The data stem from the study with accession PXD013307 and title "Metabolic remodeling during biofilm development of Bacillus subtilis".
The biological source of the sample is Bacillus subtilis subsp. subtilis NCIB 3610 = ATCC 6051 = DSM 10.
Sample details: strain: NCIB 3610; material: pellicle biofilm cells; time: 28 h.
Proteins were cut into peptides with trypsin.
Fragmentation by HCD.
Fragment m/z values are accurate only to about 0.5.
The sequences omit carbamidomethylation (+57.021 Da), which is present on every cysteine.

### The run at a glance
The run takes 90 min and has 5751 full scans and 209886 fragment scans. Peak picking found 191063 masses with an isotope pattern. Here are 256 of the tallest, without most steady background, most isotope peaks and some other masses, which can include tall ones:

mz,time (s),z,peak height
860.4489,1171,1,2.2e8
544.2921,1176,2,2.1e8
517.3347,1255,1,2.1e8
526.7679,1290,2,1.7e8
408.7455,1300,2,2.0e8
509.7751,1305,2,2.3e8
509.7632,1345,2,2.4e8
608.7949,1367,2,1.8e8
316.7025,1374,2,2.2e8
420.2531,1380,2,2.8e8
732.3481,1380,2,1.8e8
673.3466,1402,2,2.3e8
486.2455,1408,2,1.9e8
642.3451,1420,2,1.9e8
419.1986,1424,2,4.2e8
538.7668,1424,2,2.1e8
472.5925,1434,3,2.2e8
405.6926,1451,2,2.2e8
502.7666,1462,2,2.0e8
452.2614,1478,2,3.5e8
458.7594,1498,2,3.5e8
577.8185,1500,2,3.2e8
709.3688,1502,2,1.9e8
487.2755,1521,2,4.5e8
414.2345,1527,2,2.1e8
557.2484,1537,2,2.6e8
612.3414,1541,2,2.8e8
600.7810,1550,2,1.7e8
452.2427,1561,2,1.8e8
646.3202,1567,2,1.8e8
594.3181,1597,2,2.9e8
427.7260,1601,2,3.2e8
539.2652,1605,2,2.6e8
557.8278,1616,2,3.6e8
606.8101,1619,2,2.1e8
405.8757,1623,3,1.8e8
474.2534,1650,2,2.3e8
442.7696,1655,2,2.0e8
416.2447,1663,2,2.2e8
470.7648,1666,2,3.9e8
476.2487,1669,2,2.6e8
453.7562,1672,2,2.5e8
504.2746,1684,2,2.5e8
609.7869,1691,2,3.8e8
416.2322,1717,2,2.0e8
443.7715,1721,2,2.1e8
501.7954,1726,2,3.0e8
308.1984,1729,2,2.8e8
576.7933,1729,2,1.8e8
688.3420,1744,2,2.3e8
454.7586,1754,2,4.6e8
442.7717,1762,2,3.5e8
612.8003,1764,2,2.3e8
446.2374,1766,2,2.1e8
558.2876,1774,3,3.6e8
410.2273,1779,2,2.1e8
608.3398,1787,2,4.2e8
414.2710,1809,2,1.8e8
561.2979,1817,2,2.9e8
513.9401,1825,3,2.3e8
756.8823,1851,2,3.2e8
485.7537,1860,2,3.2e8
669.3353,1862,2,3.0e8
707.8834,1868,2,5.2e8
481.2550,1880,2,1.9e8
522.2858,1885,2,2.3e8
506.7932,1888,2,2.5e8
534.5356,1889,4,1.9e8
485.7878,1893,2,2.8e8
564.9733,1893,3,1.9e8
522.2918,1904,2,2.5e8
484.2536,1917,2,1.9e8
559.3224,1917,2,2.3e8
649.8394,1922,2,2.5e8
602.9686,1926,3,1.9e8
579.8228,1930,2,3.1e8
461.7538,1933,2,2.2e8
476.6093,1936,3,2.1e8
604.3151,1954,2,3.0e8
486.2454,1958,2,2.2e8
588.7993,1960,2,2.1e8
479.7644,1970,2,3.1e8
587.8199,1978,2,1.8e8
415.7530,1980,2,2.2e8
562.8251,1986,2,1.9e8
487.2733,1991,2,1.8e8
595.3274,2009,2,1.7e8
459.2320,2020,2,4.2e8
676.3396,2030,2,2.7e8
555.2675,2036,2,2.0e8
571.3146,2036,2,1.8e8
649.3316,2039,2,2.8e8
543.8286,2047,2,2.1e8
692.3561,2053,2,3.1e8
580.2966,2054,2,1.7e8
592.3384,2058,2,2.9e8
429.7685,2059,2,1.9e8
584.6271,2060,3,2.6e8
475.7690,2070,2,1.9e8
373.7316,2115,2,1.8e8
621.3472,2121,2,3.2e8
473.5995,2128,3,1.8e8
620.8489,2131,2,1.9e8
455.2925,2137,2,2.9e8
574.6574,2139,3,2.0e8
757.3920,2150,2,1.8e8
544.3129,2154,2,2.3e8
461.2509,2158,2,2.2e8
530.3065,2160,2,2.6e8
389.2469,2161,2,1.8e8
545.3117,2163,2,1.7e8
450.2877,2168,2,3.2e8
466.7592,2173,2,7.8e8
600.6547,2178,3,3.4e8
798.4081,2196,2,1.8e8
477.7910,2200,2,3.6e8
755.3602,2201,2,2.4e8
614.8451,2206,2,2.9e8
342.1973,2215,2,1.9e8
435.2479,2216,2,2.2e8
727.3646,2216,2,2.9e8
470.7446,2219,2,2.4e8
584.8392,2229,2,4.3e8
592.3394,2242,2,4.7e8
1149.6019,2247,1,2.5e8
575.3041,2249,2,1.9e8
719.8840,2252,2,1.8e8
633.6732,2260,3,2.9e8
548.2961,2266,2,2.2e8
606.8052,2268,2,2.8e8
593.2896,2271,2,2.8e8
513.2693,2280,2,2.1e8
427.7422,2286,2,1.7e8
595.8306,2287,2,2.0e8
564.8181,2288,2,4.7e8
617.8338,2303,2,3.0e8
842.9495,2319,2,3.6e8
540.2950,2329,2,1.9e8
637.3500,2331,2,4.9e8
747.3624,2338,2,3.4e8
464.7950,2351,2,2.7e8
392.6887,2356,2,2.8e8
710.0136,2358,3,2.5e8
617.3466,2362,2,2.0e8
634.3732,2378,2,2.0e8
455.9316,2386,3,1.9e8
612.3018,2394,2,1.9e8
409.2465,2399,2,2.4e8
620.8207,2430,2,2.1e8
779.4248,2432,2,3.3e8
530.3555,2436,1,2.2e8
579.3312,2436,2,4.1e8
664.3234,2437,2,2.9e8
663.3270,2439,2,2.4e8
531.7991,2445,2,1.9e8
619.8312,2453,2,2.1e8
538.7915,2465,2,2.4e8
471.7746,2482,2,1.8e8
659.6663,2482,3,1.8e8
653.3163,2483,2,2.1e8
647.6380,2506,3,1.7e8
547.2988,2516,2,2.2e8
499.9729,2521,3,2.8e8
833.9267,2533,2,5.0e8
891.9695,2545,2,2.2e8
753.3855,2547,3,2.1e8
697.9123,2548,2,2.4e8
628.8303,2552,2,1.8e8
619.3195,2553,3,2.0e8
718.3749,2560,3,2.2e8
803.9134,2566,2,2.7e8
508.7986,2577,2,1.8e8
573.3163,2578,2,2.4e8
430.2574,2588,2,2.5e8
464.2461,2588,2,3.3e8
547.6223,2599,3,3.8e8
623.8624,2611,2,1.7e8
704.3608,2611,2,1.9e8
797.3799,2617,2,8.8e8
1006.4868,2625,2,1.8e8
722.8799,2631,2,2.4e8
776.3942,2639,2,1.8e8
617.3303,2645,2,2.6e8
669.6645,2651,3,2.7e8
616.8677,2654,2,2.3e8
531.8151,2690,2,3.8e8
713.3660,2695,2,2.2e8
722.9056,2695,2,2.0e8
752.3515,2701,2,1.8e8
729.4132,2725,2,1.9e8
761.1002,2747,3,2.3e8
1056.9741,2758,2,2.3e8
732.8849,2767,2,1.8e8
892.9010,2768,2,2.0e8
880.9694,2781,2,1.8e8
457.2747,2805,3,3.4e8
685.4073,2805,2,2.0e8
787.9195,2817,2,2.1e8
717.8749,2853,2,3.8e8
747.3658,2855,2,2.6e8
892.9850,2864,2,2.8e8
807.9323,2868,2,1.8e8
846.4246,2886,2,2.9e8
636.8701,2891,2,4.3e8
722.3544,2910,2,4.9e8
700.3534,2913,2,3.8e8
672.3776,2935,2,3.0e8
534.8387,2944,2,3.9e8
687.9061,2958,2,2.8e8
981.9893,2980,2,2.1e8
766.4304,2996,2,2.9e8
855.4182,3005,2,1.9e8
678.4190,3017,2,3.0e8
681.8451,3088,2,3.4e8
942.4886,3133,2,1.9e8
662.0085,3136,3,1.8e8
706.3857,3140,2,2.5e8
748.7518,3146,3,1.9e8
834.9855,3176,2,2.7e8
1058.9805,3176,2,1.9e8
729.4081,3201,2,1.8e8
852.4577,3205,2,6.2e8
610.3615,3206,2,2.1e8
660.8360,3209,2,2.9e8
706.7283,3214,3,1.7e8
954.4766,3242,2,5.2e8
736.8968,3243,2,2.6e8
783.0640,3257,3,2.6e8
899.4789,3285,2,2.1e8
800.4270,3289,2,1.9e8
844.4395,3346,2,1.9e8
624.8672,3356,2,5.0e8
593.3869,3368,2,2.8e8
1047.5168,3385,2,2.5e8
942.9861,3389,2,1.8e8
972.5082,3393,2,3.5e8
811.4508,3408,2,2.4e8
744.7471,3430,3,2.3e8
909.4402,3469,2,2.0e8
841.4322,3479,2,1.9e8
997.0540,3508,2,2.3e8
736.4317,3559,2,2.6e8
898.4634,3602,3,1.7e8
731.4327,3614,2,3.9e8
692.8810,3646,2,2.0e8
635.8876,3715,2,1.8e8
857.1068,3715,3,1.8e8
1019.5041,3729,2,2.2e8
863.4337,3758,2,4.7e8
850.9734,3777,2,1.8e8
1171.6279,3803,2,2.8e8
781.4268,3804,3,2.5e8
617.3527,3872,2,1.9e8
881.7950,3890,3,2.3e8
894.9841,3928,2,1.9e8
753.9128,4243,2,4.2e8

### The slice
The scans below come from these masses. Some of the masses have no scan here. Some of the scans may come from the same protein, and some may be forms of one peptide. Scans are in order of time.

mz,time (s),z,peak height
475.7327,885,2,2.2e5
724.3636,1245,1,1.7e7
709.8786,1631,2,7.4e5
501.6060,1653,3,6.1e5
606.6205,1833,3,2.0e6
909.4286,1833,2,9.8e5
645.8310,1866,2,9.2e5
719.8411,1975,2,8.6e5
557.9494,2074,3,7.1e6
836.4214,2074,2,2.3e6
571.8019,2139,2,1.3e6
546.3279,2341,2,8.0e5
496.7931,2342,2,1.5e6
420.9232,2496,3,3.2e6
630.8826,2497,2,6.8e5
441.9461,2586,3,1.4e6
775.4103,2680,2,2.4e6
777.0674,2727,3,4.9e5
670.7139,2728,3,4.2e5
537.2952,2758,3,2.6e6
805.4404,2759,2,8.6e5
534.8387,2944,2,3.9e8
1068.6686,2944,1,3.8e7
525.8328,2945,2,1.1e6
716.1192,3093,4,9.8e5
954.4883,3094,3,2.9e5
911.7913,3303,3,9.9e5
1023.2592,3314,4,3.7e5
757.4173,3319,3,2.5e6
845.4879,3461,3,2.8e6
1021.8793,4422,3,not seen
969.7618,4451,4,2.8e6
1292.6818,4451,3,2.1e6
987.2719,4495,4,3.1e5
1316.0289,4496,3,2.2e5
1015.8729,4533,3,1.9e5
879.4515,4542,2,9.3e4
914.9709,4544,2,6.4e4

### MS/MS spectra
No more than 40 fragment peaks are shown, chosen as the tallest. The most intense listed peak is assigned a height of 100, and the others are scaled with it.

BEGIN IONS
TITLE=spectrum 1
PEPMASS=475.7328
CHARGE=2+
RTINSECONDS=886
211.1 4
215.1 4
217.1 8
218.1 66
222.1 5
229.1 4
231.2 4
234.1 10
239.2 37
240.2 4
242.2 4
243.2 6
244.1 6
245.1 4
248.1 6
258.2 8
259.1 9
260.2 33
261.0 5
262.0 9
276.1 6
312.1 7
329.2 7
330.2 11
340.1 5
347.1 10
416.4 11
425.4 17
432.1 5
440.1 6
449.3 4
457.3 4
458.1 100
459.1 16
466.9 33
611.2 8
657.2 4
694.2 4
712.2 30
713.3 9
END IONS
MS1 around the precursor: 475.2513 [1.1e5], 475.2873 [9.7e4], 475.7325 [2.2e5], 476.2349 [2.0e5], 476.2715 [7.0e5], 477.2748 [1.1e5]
Proposed sequence: THTATYEK - 0.99
From: Phosphoserine phosphatase RsbX (rsbX, P17906)
Fragment ions:
ion	m/z
a2	211.1
b2	239.2
y2-H2O	258.2
y2-NH3	259.1
y2	276.1
a3	312.1
b3	340.1
y7++	425.4
prec-H2O++	466.9
y5	611.2
b6-H2O	657.2
y6	712.2
y6 iso1	713.3

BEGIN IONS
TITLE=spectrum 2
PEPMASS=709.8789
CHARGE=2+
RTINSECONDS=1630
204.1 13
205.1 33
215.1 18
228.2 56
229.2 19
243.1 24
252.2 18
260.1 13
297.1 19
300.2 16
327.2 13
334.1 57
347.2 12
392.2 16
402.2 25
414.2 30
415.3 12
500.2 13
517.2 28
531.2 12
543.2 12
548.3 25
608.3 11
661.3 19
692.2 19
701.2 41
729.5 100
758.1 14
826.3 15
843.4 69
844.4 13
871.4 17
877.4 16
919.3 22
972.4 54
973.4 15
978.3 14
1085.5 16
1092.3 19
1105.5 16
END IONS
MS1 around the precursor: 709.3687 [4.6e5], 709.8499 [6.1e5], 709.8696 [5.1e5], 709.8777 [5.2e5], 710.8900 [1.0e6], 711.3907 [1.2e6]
Proposed sequence: KGQSVEEISNSLK - 0.99
From: Phosphoserine phosphatase RsbX (rsbX, P17906)
Fragment ions:
ion	m/z
y2-NH3	243.1
y2	260.1
b3-NH3	297.1
y3	347.2
b5	500.2
y5-NH3	531.2
y5	548.3
y6	661.3
prec-H2O++	701.2
b7	758.1
b8	871.4
y8	919.3
y10	1105.5

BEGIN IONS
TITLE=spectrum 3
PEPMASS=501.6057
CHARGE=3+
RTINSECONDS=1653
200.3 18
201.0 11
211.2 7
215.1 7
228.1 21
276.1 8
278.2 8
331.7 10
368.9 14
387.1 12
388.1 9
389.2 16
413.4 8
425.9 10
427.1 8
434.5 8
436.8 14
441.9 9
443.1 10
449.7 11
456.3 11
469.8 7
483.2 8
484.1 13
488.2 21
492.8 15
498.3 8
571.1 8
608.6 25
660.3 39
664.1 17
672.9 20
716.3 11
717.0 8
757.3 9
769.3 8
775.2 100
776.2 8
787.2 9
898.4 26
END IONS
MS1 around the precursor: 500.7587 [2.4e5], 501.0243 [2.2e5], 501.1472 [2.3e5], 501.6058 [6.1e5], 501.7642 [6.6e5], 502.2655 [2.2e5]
Proposed sequence: AELEYGIIGRPER - 0.40; else another sequence or form - 0.60
From: Transcriptional regulatory protein CitT (citT, O34534), if the peptide is right
Fragment ions:
ion	m/z
b2	201.0
b7++	389.2
b4	443.1
y8++	449.7
y12++	716.3

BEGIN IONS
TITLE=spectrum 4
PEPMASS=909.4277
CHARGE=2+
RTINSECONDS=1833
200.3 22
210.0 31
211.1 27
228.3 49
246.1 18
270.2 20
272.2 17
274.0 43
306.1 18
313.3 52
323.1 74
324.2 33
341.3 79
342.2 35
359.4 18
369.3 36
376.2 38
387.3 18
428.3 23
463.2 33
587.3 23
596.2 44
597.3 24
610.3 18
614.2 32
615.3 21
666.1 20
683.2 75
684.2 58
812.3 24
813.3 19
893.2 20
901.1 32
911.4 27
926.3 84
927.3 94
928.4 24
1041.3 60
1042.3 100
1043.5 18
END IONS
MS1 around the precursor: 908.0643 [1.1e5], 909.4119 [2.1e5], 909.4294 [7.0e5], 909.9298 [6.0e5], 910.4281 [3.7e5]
Proposed sequence: KVISWYDNESGYSNR - 0.99
From: Glyceraldehyde-3-phosphate dehydrogenase 1 (gapA, P09124)
Fragment ions:
ion	m/z
a2	200.3
b2-H2O	210.0
b2	228.3
a3	313.3
b3-H2O	323.1
b3	341.3
y3	376.2
b4	428.3
y5	596.2
b5	614.2
y6-NH3	666.1
y6	683.2
y7	812.3
y8	926.3
y9	1041.3

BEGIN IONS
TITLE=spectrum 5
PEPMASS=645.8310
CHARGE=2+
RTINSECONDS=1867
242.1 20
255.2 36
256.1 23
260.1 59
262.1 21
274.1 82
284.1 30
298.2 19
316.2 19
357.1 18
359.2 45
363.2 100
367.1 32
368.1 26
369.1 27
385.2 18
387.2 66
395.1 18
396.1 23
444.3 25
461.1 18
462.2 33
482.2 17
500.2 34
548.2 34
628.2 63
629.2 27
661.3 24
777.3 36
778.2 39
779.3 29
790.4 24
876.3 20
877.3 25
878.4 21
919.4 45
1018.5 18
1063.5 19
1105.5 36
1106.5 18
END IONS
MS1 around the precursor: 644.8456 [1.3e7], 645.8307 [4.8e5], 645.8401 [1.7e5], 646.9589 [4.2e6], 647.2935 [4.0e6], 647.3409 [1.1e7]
Compared with scan 2, the neutral mass is about 128.10 Da lighter. Shared peaks include that scan's y2, y5, y6, y8 and y10.
Proposed sequence: GQSVEEISNSLK - 0.99
From: Phosphoserine phosphatase RsbX (rsbX, P17906)
Fragment ions:
ion	m/z
y2-H2O	242.1
y2	260.1
y7++	396.1
y4-NH3	444.3
y5	548.2
y6	661.3
y7	790.4
y8	919.4
y9	1018.5
y10	1105.5
y10 iso1	1106.5

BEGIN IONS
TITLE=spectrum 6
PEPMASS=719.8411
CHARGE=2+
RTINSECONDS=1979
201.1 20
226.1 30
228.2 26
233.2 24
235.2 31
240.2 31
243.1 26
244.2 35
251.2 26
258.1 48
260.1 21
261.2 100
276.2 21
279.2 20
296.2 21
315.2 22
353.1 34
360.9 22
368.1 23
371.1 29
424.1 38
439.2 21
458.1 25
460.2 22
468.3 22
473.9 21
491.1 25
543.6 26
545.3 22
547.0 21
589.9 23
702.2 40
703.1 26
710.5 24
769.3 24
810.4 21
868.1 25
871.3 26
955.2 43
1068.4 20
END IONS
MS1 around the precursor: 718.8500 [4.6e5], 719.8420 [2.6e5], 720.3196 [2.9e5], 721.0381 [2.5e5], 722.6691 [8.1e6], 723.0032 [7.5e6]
Proposed sequence: EQLLSSMEASESK - 0.90
From: Magnesium transporter MgtE (mgtE, O34442)
Fragment ions:
ion	m/z
b2-H2O	240.2
b2	258.1
b3-H2O	353.1
b3	371.1
y8	868.1
y9	955.2
y10	1068.4

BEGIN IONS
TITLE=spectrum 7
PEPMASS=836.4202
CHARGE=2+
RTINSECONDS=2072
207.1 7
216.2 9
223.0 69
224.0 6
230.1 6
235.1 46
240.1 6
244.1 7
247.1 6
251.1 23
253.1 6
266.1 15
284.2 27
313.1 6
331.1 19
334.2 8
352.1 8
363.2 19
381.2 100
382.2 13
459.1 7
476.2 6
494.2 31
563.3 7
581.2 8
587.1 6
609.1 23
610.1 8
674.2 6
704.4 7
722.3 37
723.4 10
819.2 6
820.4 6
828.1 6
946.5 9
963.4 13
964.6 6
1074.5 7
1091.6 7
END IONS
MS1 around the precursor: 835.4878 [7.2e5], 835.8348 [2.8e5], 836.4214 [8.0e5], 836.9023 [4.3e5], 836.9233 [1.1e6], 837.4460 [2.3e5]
Proposed sequence: SYTNDQQILDLPHK - 0.99
From: Glyceraldehyde-3-phosphate dehydrogenase 1 (gapA, P09124)
Fragment ions:
ion	m/z
a2	223.0
b2	251.1
y2-H2O	266.1
y2	284.2
b3-H2O	334.2
b3	352.1
y3-H2O	363.2
y3	381.2
y3 iso1	382.2
y4-H2O	476.2
y4	494.2
b5-H2O	563.3
b5	581.2
y5	609.1
y5 iso1	610.1
y6-H2O	704.4
y6	722.3
y6 iso1	723.4
b7-H2O	819.2
y8-NH3	946.5
y8	963.4
y8 iso1	964.6
y9-NH3	1074.5
y9	1091.6

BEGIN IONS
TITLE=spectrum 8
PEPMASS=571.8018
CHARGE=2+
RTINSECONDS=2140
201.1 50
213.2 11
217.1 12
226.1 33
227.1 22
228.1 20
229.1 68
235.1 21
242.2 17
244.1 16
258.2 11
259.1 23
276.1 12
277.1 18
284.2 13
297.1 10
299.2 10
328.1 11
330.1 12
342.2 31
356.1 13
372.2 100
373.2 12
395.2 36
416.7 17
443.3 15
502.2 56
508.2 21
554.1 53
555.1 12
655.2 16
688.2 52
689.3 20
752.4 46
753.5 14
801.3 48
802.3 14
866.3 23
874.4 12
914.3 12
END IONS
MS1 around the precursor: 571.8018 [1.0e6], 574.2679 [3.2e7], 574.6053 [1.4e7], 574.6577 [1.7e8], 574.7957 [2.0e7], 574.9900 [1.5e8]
Proposed sequence: DLILGEPEEK - 0.99
From: Magnesium transporter MgtE (mgtE, O34442)
Fragment ions:
ion	m/z
a2	201.1
b2	229.1
y2-H2O	258.2
y2-NH3	259.1
y2	276.1
b3	342.2
y4	502.2
y6	688.2
y6 iso1	689.3
y7	801.3
y7 iso1	802.3
y8	914.3

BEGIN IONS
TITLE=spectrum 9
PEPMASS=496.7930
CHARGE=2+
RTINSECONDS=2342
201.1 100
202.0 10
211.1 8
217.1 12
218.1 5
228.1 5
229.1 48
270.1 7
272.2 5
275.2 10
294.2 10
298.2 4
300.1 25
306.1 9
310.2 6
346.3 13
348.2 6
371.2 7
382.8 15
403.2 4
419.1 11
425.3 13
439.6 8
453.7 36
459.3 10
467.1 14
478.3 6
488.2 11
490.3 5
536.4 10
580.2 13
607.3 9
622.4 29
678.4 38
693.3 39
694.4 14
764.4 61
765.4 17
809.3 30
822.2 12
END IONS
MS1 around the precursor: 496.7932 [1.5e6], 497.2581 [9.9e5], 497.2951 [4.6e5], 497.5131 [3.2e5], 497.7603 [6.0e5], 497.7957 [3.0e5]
Proposed sequence: DLAAYIAKK - 0.99
From: Glyceraldehyde-3-phosphate dehydrogenase 1 (gapA, P09124)
Fragment ions:
ion	m/z
a2	201.1
b2-H2O	211.1
b2	229.1
a3	272.2
y2	275.2
b3	300.1
y3	346.3
b4	371.2
y7++	382.8
y4	459.3
y5	622.4
y6	693.3
y6 iso1	694.4
y7	764.4
y7 iso1	765.4

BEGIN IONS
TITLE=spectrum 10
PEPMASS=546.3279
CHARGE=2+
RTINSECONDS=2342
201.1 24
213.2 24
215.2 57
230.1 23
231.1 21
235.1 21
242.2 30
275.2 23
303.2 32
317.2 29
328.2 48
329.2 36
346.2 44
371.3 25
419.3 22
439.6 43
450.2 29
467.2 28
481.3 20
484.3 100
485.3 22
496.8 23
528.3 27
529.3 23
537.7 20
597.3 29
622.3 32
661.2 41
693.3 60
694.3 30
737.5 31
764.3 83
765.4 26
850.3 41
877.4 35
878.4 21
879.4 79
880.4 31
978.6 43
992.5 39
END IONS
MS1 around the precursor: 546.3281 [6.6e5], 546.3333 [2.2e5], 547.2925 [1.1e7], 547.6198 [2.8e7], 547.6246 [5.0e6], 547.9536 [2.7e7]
Relative to scan 9, the neutral mass is about 99.07 Da heavier. The two peak together, so the shorter may have broken off the longer in the ion source. Shared peaks include that scan's y2, y3, y5, y6 and y7. Shifted by that mass: that scan's b2 to 328.2 (b3 here).
Proposed sequence: VDLAAYIAKK - 0.99
From: Glyceraldehyde-3-phosphate dehydrogenase 1 (gapA, P09124)
Fragment ions:
ion	m/z
b2	215.2
y2	275.2
b3	328.2
y3	346.2
a4	371.3
y8++	439.6
y9++	496.8
y5	622.3
y6	693.3
y6 iso1	694.3
y7	764.3
y7 iso1	765.4
y8	877.4
y8 iso1	878.4
y9	992.5

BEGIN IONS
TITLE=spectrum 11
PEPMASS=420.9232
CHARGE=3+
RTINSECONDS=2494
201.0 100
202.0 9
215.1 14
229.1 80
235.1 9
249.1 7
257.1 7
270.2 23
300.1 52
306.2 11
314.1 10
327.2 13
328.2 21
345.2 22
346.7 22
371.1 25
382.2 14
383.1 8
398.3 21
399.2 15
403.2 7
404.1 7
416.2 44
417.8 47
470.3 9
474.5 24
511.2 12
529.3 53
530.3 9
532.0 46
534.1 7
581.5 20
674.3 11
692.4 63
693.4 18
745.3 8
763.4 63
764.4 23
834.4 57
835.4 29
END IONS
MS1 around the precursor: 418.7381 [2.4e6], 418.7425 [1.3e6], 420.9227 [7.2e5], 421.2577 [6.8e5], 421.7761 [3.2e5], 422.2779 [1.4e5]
Proposed sequence: VVDLAAYIAK[+70.0419]K - 0.60; else VVDLAAYIAKK[+70.0419] - 0.25
Positional isomers that this scan does not fully resolve.
From: Glyceraldehyde-3-phosphate dehydrogenase 1 (gapA, P09124)
Fragment ions, taking the likeliest candidate:
ion	m/z
b3	314.1
y2-H2O	327.2
y2-NH3	328.2
y2	345.2
y5++	346.7
y6++	382.2
y3-H2O	398.3
y3	416.2
y7++	417.8
y8++	474.5
y4-H2O	511.2
y4	529.3
y4 iso1	530.3
y9++	532.0
y10++	581.5
y5	692.4
y5 iso1	693.4
y6	763.4
y6 iso1	764.4
y7	834.4
y7 iso1	835.4

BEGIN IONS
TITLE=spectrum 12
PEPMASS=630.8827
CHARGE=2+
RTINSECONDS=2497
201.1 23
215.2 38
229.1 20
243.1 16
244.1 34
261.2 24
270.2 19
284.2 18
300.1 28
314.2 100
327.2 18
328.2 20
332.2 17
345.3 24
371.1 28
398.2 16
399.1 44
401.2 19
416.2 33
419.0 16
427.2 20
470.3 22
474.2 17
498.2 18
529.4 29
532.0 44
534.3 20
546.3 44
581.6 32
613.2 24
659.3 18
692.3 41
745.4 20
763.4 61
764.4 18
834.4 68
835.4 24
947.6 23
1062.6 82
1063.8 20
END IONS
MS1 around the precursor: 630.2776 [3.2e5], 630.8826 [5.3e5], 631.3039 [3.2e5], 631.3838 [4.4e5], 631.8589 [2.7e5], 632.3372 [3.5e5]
Proposed sequence: VVDLAAYIAK[+70.0419]K - 0.75; else VVDLAAYIAKK[+70.0419] - 0.10
Positional isomers that this scan does not fully resolve.
From: Glyceraldehyde-3-phosphate dehydrogenase 1 (gapA, P09124)
Fragment ions, taking the likeliest candidate:
ion	m/z
b3	314.2
y2-H2O	327.2
y2-NH3	328.2
y2	345.3
y3	416.2
b4	427.2
a5	470.3
b5	498.2
y4	529.4
y9++	532.0
y10++	581.6
y5	692.3
y6	763.4
y6 iso1	764.4
y7	834.4
y7 iso1	835.4
y8	947.6
y9	1062.6
y9 iso1	1063.8

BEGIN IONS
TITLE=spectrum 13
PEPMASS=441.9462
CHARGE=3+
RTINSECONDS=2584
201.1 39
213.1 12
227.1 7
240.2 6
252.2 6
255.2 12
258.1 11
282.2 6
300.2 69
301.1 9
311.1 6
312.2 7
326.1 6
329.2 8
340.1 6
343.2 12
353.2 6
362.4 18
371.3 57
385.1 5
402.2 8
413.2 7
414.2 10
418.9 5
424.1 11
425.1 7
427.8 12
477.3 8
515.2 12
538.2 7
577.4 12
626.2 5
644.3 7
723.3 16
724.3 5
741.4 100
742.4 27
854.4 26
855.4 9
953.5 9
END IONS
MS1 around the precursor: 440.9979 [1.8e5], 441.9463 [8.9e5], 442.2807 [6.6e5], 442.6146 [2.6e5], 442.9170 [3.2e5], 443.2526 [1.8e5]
Proposed sequence: AVSLVLPELK[+70.0419]GK - 0.75; else another sequence or form - 0.25
From: Glyceraldehyde-3-phosphate dehydrogenase 1 (gapA, P09124), if the peptide is right
Fragment ions:
ion	m/z
b3 or y4++	258.1
a4	343.2
b4-H2O	353.2
y6-H2O++	362.4
y6++	371.3
y3	402.2
y7++	427.8
y8++	477.3
y4	515.2
y10++	577.4
y5-H2O	626.2
y5	644.3
y6-H2O	723.3
y6-H2O iso1	724.3
y6	741.4
y6 iso1	742.4
y7	854.4
y7 iso1	855.4
y8	953.5

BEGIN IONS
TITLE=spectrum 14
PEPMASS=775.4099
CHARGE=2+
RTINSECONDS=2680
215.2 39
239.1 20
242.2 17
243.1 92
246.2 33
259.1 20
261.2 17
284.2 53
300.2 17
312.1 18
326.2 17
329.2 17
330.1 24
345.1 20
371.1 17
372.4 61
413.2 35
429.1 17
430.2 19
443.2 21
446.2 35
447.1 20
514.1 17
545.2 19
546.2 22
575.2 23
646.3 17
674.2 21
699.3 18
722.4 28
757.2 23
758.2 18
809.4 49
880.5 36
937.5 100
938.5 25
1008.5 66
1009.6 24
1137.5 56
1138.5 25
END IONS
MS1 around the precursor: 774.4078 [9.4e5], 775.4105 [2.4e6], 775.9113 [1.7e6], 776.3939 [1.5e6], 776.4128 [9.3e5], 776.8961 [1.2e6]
Proposed sequence: AVLEEAGASFETVVK - 0.99
From: 2-iminobutanoate/2-iminopropanoate deaminase (ridA, P37552)
Fragment ions:
ion	m/z
y2	246.2
b3	284.2
y3	345.1
b4	413.2
y4-NH3	429.1
y4	446.2
y5	575.2
y6	722.4
y7	809.4
y8	880.5
y9	937.5
y9 iso1	938.5
y10	1008.5
y10 iso1	1009.6
y11	1137.5
y11 iso1	1138.5

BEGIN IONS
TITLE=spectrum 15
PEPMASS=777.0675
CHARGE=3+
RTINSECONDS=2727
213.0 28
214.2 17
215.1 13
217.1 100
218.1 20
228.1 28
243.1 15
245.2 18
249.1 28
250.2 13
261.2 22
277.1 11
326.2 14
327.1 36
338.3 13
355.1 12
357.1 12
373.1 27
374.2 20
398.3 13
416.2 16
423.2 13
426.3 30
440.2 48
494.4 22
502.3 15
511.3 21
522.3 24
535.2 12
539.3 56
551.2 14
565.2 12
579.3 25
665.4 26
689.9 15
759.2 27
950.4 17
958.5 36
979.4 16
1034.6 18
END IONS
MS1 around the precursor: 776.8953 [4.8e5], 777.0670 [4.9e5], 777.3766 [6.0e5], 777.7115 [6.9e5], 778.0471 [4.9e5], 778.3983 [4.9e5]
Proposed sequence: MIQVEENEHIQTLVYQLNK - 0.90
From: Phosphoserine phosphatase RsbX (rsbX, P17906)
Fragment ions:
ion	m/z
a2	217.1
y2-H2O	243.1
b2	245.2
y2	261.2
b3-H2O	355.1
b3	373.1
y4	502.3
y5	665.4
y16++	979.4

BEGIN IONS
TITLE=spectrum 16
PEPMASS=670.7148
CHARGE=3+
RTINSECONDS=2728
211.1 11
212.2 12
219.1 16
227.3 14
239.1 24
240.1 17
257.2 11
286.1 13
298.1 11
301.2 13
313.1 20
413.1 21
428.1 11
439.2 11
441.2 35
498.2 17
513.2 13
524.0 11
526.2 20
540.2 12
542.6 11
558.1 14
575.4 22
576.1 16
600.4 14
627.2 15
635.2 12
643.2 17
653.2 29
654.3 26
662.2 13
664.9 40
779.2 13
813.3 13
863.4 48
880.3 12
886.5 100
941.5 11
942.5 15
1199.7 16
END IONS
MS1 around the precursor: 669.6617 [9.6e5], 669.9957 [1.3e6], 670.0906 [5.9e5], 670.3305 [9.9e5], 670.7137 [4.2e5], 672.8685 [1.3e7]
Proposed sequence: TALPAEDLPTGINSITLRK - 0.60; else another sequence or form - 0.40
From: Transcriptional regulatory protein CitT (citT, O34534), if the peptide is right
Fragment ions:
ion	m/z
b3	286.1
y11++	600.4
prec-H2O+++	664.9
y14++	779.2
y16++	863.4
y11	1199.7

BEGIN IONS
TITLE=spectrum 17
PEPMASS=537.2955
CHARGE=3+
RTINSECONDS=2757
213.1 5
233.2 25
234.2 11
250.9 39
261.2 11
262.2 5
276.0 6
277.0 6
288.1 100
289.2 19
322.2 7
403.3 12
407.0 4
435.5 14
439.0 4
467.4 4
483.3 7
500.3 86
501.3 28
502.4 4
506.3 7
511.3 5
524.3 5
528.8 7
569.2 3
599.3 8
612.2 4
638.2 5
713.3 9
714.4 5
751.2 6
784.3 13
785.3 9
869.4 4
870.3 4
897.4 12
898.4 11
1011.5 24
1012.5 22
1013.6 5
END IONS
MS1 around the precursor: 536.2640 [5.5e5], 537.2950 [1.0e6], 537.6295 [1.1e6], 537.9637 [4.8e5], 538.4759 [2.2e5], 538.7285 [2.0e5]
Proposed sequence: FIIHTDGLNVPDIR - 0.99
From: Phosphoserine phosphatase RsbX (rsbX, P17906)
Fragment ions:
ion	m/z
a2	233.2
y4++	250.9
b2	261.2
y2	288.1
y3	403.3
y4	500.3
y4 iso1	501.3
b9++	506.3
b4	511.3
y5	599.3
b5	612.2
y6	713.3
y6 iso1	714.4
b7	784.3
b8	897.4
b9	1011.5

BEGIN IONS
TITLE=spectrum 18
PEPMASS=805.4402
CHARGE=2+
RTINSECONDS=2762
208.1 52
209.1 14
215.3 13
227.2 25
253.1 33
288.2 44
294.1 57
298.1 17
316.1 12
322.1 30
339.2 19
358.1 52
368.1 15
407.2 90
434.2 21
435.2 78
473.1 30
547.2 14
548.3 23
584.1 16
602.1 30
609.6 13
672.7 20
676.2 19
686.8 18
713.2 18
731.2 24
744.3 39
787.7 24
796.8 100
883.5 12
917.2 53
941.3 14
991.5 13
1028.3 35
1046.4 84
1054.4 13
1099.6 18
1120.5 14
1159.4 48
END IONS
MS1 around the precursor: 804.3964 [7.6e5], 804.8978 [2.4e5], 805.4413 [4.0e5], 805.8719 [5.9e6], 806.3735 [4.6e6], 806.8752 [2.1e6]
Proposed sequence: FIIHTDGLNVPDIR - 0.90
From: Phosphoserine phosphatase RsbX (rsbX, P17906)
Fragment ions:
ion	m/z
y2	288.2
y6	713.2
prec-H2O++	796.8
y8	883.5
y10	1099.6

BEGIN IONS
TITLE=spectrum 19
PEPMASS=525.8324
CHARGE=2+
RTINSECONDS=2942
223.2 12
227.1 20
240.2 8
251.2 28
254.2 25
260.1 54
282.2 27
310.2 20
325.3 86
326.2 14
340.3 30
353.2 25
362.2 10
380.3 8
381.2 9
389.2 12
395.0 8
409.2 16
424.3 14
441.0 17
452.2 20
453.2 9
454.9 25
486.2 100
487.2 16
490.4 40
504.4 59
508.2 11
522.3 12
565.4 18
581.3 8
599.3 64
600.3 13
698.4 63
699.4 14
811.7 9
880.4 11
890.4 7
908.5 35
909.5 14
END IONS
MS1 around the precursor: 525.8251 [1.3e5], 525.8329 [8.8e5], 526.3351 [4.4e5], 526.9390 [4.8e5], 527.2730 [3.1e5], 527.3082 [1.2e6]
Proposed sequence: AVS[-18.0106]LVLPELK - 0.90
From: Glyceraldehyde-3-phosphate dehydrogenase 1 (gapA, P09124)
Fragment ions:
ion	m/z
b3	240.2
y2	260.1
b4	353.2
y3	389.2
a5	424.3
y8++	441.0
b5	452.2
y4	486.2
y4 iso1	487.2
y9++	490.4
b6	565.4
y5-H2O	581.3
y5	599.3
y5 iso1	600.3
y6	698.4
y6 iso1	699.4
y8	880.4

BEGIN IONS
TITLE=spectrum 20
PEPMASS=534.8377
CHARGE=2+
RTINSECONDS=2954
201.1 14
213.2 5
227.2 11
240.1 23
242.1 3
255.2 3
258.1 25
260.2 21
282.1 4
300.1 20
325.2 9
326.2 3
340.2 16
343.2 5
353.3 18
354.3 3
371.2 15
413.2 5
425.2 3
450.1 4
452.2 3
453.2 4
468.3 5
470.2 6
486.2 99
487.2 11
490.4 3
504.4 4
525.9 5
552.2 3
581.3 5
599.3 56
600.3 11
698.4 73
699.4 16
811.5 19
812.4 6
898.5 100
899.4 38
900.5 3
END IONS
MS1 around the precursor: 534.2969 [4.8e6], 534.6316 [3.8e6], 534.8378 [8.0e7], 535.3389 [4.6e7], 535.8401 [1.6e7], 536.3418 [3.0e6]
Relative to scan 19, this peptide measures about 18.01 Da heavier. Shared peaks include scan 19's y2, y4, y5 and y6. Shifted by that mass: scan 19's b3 to 258.1, b4 to 371.2, b5 to 470.2, y8 to 898.5.
Proposed sequence: AVSLVLPELK - 0.99
From: Glyceraldehyde-3-phosphate dehydrogenase 1 (gapA, P09124)
Fragment ions:
ion	m/z
b3-H2O	240.1
y2-H2O	242.1
b3	258.1
y2	260.2
y5++	300.1
a4	343.2
b4-H2O	353.3
b4-H2O iso1	354.3
b4	371.2
b5-H2O	452.2
b5-NH3	453.2
y4-H2O	468.3
b5	470.2
y4	486.2
y4 iso1	487.2
prec-H2O++	525.9
y5-H2O	581.3
y5	599.3
y5 iso1	600.3
y6	698.4
y6 iso1	699.4
y7	811.5
y7 iso1	812.4
y8	898.5
y8 iso1	899.4

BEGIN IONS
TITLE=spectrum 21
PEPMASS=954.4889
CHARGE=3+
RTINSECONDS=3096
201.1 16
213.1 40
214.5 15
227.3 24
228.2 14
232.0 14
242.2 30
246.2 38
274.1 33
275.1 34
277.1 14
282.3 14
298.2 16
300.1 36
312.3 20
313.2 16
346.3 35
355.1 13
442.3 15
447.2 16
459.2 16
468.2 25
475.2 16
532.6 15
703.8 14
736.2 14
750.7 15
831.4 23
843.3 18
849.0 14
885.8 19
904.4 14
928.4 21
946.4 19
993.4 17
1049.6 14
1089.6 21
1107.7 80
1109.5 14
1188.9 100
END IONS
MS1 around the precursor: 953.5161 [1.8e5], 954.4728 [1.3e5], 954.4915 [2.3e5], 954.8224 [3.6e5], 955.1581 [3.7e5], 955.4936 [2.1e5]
Relative to scan 9, this peptide measures about 1868.87 Da heavier. The peaks in common include scan 9's y2, y3 and y4.
Proposed sequence: VISWYDNESGYSNRVVDLAAYIAKK - 0.90
From: Glyceraldehyde-3-phosphate dehydrogenase 1 (gapA, P09124)
Fragment ions:
ion	m/z
b2	213.1
y2	275.1
b3	300.1
y3	346.3
y4-NH3	442.3
y4	459.2
b4-H2O	468.2
b15++	885.8
y17++	928.4
b17++	993.4
b18++ or y19++	1049.6
y21++	1188.9

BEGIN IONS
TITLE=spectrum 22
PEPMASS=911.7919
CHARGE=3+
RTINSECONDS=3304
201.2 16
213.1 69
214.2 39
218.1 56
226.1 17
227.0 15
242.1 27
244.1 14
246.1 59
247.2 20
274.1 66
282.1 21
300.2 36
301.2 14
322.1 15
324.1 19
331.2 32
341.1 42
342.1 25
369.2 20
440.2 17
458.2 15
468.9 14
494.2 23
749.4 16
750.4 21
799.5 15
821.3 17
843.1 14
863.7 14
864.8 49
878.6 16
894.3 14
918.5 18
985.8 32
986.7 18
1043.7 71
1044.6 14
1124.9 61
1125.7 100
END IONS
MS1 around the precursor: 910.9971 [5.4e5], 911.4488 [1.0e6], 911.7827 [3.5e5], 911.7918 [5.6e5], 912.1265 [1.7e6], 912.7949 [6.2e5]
Compared with scan 21, the neutral mass is about 128.09 Da lighter. Shared peaks include scan 21's b2 and b3. Moved by the same mass, divided by the ion's charge: that scan's y3 to 218.1 (y2 here), y4 to 331.2 (y3 here), y21++ to 1124.9 (y20++ here).
Proposed sequence: VISWYDNESGYSNRVVDLAAYIAK - 0.90
From: Glyceraldehyde-3-phosphate dehydrogenase 1 (gapA, P09124)
Fragment ions:
ion	m/z
y2-NH3	201.2
b2	213.1
y2	218.1
b3-H2O	282.1
b3	300.2
y3	331.2
y4	494.2
y7	749.4
y18++	985.8
y20++	1124.9

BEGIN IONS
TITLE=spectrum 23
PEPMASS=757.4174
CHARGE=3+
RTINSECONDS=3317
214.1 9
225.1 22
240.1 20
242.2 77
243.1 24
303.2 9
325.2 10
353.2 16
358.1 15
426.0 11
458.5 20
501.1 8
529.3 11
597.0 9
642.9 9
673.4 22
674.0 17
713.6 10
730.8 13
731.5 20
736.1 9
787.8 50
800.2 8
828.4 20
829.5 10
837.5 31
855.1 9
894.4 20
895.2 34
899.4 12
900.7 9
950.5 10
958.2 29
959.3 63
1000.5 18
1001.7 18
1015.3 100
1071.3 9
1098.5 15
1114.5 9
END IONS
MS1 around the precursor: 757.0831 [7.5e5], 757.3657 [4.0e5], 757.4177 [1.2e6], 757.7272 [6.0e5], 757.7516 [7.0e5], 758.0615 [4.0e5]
Proposed sequence: no reliable match

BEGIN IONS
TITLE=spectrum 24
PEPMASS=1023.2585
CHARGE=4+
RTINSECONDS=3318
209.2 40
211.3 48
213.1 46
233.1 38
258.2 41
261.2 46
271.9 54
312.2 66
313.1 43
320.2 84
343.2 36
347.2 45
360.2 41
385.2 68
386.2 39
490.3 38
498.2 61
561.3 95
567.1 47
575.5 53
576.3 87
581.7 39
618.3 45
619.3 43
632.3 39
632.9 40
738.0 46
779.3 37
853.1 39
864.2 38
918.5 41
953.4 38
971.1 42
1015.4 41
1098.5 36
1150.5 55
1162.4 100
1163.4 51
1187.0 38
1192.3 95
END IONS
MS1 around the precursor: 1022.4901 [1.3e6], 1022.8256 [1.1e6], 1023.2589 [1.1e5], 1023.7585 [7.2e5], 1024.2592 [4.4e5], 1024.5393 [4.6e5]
Proposed sequence: HAPAAIGPYSQGIIVNNMFYSSGQIPLTPSGEM[+15.9949]VNGDIK - 0.55; else another sequence or form - 0.45
From: 2-iminobutanoate/2-iminopropanoate deaminase (ridA, P37552), if the peptide is right
Fragment ions:
ion	m/z
b2	209.2
b6	561.3
b7	618.3
b13++ or y12++	632.3
b12	1150.5
y11	1162.4
y11 iso1	1163.4

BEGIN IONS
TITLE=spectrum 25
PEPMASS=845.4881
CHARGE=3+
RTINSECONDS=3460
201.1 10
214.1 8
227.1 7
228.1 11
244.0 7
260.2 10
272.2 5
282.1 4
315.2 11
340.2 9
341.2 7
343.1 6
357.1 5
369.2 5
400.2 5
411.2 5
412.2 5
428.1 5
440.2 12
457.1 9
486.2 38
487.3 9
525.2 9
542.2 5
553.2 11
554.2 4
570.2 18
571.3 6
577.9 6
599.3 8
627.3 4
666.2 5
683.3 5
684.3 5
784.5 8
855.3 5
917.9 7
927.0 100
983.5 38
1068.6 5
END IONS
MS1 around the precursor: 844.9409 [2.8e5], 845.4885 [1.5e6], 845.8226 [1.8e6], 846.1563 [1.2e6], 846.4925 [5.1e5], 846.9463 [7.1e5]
Proposed sequence: no confident match

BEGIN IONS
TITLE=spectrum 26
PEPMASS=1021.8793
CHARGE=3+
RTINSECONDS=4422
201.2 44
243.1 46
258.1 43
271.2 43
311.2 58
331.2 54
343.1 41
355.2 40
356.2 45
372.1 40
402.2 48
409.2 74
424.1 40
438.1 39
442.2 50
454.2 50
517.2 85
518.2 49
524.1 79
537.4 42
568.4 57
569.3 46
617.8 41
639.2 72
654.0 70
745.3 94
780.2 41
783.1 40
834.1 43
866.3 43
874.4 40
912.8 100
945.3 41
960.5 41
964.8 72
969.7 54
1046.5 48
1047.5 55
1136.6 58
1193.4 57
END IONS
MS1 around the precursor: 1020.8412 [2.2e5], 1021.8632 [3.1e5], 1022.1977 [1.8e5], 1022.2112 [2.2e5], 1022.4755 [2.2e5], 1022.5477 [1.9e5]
Proposed sequence: VPTPNVSLVDLVAELNQEVTAEEVN[+0.9840]AALK - 0.90
From: Glyceraldehyde-3-phosphate dehydrogenase 1 (gapA, P09124)
Fragment ions:
ion	m/z
y3	331.2
y4	402.2
y5	517.2
y7	745.3
y8	874.4
y9	945.3
y18++	964.8
y10	1046.5

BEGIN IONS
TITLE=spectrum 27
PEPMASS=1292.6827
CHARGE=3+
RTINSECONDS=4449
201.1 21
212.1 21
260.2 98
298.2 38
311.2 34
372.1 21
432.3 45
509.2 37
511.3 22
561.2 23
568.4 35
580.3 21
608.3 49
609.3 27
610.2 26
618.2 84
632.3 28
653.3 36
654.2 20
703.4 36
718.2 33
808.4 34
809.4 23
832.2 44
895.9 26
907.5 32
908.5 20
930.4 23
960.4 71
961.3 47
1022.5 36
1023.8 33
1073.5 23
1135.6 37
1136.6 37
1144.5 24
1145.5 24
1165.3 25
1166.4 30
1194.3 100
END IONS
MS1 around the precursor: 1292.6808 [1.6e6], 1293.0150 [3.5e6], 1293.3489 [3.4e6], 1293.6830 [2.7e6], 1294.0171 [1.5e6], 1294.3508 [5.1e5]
Proposed sequence: VPTPNVSLVDLVAELNQEVTAEEVNAALKEAAEGDLK - 0.99
From: Glyceraldehyde-3-phosphate dehydrogenase 1 (gapA, P09124)
Fragment ions:
ion	m/z
y2	260.2
b3	298.2
y4	432.3
b5	509.2
y5	561.2
a6	580.3
b6	608.3
y6	632.3
y19+++ or b13++	653.3
y7	703.4
b8	808.4
b8 iso1	809.4
y8	832.2
b9	907.5
b9 iso1	908.5
y18++	930.4
y9	960.4
y9 iso1	961.3
b10	1022.5
y29+++	1023.8
y10	1073.5
b11	1135.6
y11	1144.5
y22++	1165.3

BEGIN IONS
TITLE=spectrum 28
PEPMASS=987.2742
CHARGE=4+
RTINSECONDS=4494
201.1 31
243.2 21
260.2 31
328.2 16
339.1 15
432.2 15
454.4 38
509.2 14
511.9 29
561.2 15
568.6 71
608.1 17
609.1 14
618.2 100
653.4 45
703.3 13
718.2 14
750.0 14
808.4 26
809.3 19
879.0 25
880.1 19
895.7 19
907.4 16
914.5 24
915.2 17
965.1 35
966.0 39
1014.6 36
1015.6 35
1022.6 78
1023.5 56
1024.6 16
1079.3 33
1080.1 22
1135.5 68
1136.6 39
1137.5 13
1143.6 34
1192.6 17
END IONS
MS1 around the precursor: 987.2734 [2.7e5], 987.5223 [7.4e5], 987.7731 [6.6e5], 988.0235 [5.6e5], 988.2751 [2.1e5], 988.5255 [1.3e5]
Proposed sequence: unassigned

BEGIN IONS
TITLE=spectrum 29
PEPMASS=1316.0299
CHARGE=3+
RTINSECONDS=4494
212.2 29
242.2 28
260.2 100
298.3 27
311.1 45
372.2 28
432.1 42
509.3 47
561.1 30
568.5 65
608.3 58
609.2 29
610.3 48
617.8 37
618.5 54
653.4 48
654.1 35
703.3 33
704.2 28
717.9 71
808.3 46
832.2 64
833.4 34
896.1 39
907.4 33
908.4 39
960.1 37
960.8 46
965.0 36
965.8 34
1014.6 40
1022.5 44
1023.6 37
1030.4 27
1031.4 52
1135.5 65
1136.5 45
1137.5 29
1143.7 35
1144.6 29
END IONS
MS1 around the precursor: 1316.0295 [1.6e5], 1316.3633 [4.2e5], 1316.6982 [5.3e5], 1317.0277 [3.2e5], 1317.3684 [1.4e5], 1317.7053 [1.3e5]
Proposed sequence: VPTPNVSLVDLVAELNQEVTAEEVNAALK[+70.0419]EAAEGDLK - 0.35; else another sequence or form - 0.65
From: Glyceraldehyde-3-phosphate dehydrogenase 1 (gapA, P09124), if the peptide is right
Fragment ions:
ion	m/z
y2-H2O	242.2
y2	260.2
b3	298.3
y4	432.1
b5	509.3
y5	561.1
b6	608.3
b6 iso1	609.2
y7	703.3
b8	808.3
y8	832.2
y8 iso1	833.4
b9	907.4
b18++	960.1
y18++	965.0
y19++	1014.6
b10	1022.5
y9	1030.4
b11	1135.5
b11 iso1	1136.5
y10	1143.7
y10 iso1	1144.6

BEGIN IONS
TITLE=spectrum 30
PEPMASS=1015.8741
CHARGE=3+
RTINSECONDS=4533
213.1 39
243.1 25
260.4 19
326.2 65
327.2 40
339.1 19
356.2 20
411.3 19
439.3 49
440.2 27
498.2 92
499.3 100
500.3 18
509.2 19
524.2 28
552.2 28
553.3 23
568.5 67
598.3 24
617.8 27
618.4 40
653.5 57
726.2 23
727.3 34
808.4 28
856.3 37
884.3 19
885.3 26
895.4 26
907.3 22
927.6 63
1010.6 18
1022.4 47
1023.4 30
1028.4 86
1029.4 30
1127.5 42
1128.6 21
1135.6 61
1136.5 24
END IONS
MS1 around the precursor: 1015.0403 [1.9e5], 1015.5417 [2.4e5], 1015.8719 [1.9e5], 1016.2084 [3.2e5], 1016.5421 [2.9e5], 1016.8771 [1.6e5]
Proposed sequence: VPTPNVSLVDLVAELNQEVTAEEVN[-17.0265]AALK - 0.35; else another sequence or form - 0.65
From: Glyceraldehyde-3-phosphate dehydrogenase 1 (gapA, P09124), if the peptide is right
Fragment ions:
ion	m/z
y2-NH3	243.1
y5	499.3
y5 iso1	500.3
b5	509.2
y6	598.3
b12++	617.8
b13++	653.5
y7	727.3
b8	808.4
y8	856.3
b17++	895.4
b10	1022.4
b10 iso1	1023.4
y10	1028.4
y10 iso1	1029.4
y11	1127.5
y11 iso1	1128.6
b11	1135.6
b11 iso1	1136.5

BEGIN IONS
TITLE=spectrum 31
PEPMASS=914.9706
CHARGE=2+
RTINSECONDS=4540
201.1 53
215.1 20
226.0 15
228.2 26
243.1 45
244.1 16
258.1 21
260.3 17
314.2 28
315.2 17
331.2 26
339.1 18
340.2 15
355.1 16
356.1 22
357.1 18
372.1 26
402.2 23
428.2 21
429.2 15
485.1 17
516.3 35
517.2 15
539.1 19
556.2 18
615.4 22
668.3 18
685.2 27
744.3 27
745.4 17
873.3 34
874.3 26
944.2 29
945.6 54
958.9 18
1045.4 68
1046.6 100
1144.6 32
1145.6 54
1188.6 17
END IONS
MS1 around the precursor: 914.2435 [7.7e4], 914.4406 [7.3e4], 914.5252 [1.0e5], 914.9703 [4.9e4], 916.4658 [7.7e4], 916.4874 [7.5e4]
Proposed sequence: AELNQEVTAEEVNAALK - 0.99
From: Glyceraldehyde-3-phosphate dehydrogenase 1 (gapA, P09124)
Fragment ions:
ion	m/z
b2	201.1
y2-NH3	243.1
y2	260.3
b3	314.2
y3	331.2
y4	402.2
b4	428.2
y5	516.3
y5 iso1	517.2
b5-NH3	539.1
b5	556.2
y6	615.4
b6-NH3	668.3
b6	685.2
y7	744.3
y7 iso1	745.4
y8	873.3
y9	944.2
y10	1045.4
y11	1144.6

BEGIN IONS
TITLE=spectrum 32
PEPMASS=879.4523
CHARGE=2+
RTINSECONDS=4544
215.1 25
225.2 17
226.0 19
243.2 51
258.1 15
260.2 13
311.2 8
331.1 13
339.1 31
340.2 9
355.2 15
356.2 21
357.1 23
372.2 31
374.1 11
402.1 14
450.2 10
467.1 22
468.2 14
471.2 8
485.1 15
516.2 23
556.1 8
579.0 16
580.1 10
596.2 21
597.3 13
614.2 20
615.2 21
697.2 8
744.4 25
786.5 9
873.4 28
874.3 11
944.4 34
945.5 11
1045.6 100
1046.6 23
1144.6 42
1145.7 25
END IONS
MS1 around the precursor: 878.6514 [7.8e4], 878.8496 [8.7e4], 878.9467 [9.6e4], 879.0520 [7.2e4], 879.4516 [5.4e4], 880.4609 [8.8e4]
Compared with scan 31, the neutral mass is about 71.04 Da lighter. Shared peaks include that scan's y4, y5, y6, y7, y8, y9, y10 and y11. Moved by the same mass: that scan's b3 to 243.2 (b2 here), b4 to 357.1 (b3 here), b5 to 485.1 (b4 here), b6 to 614.2 (b5 here).
Proposed sequence: ELNQEVTAEEVNAALK - 0.99
From: Glyceraldehyde-3-phosphate dehydrogenase 1 (gapA, P09124)
Fragment ions:
ion	m/z
a2	215.1
b2-H2O	225.2
b2-NH3	226.0
b2	243.2
y2	260.2
y3	331.1
b3-H2O	339.1
b3	357.1
y4	402.1
b4-H2O	467.1
b4	485.1
y5	516.2
b5-H2O	596.2
b5	614.2
y6	615.2
y7	744.4
y8	873.4
y8 iso1	874.3
y9	944.4
y9 iso1	945.5
y10	1045.6
y10 iso1	1046.6
y11	1144.6
y11 iso1	1145.7

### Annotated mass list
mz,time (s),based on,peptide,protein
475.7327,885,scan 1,THTATYEK,rsbX
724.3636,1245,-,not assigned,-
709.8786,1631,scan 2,KGQSVEEISNSLK,rsbX
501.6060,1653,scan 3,AELEYGIIGRPER (only a guess),"citT, if the peptide is right"
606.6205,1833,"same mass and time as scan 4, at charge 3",KVISWYDNESGYSNR,gapA
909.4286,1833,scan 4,KVISWYDNESGYSNR,gapA
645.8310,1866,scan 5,GQSVEEISNSLK,rsbX
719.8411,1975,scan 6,EQLLSSMEASESK,mgtE
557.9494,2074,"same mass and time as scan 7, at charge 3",SYTNDQQILDLPHK,gapA
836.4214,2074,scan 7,SYTNDQQILDLPHK,gapA
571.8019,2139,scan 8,DLILGEPEEK,mgtE
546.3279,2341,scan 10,VDLAAYIAKK,gapA
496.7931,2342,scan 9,DLAAYIAKK,gapA
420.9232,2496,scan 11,VVDLAAYIAK[+70.0419]K (site uncertain),gapA
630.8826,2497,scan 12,VVDLAAYIAK[+70.0419]K (site uncertain),gapA
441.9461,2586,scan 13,AVSLVLPELK[+70.0419]GK (uncertain),"gapA, if the peptide is right"
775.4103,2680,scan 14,AVLEEAGASFETVVK,ridA
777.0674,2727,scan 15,MIQVEENEHIQTLVYQLNK,rsbX
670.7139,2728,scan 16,TALPAEDLPTGINSITLRK (uncertain),"citT, if the peptide is right"
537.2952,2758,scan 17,FIIHTDGLNVPDIR,rsbX
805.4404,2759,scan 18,FIIHTDGLNVPDIR,rsbX
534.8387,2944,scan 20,AVSLVLPELK,gapA
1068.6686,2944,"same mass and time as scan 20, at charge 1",AVSLVLPELK,gapA
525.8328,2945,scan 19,AVS[-18.0106]LVLPELK,gapA
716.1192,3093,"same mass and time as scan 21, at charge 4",VISWYDNESGYSNRVVDLAAYIAKK,gapA
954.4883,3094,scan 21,VISWYDNESGYSNRVVDLAAYIAKK,gapA
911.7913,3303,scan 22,VISWYDNESGYSNRVVDLAAYIAK,gapA
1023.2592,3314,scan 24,HAPAAIGPYSQGIIVNNMFYSSGQIPLTPSGEM[+15.9949]VNGDIK (uncertain),"ridA, if the peptide is right"
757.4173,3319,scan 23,not assigned,-
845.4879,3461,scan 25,not assigned,-
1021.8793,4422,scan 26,VPTPNVSLVDLVAELNQEVTAEEVN[+0.9840]AALK,gapA
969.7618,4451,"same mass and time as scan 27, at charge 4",VPTPNVSLVDLVAELNQEVTAEEVNAALKEAAEGDLK,gapA
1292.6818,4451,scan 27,VPTPNVSLVDLVAELNQEVTAEEVNAALKEAAEGDLK,gapA
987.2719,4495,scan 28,not assigned,-
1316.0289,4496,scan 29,VPTPNVSLVDLVAELNQEVTAEEVNAALK[+70.0419]EAAEGDLK (only a guess),"gapA, if the peptide is right"
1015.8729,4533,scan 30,VPTPNVSLVDLVAELNQEVTAEEVN[-17.0265]AALK (only a guess),"gapA, if the peptide is right"
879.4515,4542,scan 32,ELNQEVTAEEVNAALK,gapA
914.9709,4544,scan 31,AELNQEVTAEEVNAALK,gapA

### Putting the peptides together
- Scans 1, 2, 5, 15, 17 and 18: 5 peptides of Phosphoserine phosphatase RsbX (rsbX, P17906). These scans cover residues 1-19, 140-147, 151-164 and 169-181 of its 199 residues.
- Scans 4, 7, 9, 10, 11, 12, 19, 20, 21, 22, 26, 27, 31 and 32: 12 peptides of Glyceraldehyde-3-phosphate dehydrogenase 1 (gapA, P09124). These scans cover residues 180-193, 215-224, 234-270 and 308-333 of its 335 residues. Scans 13, 29 and 30 may belong here too.
- Scans 6 and 8: 2 peptides of Magnesium transporter MgtE (mgtE, O34442). These scans cover residues 111-123 and 190-199 of its 451 residues.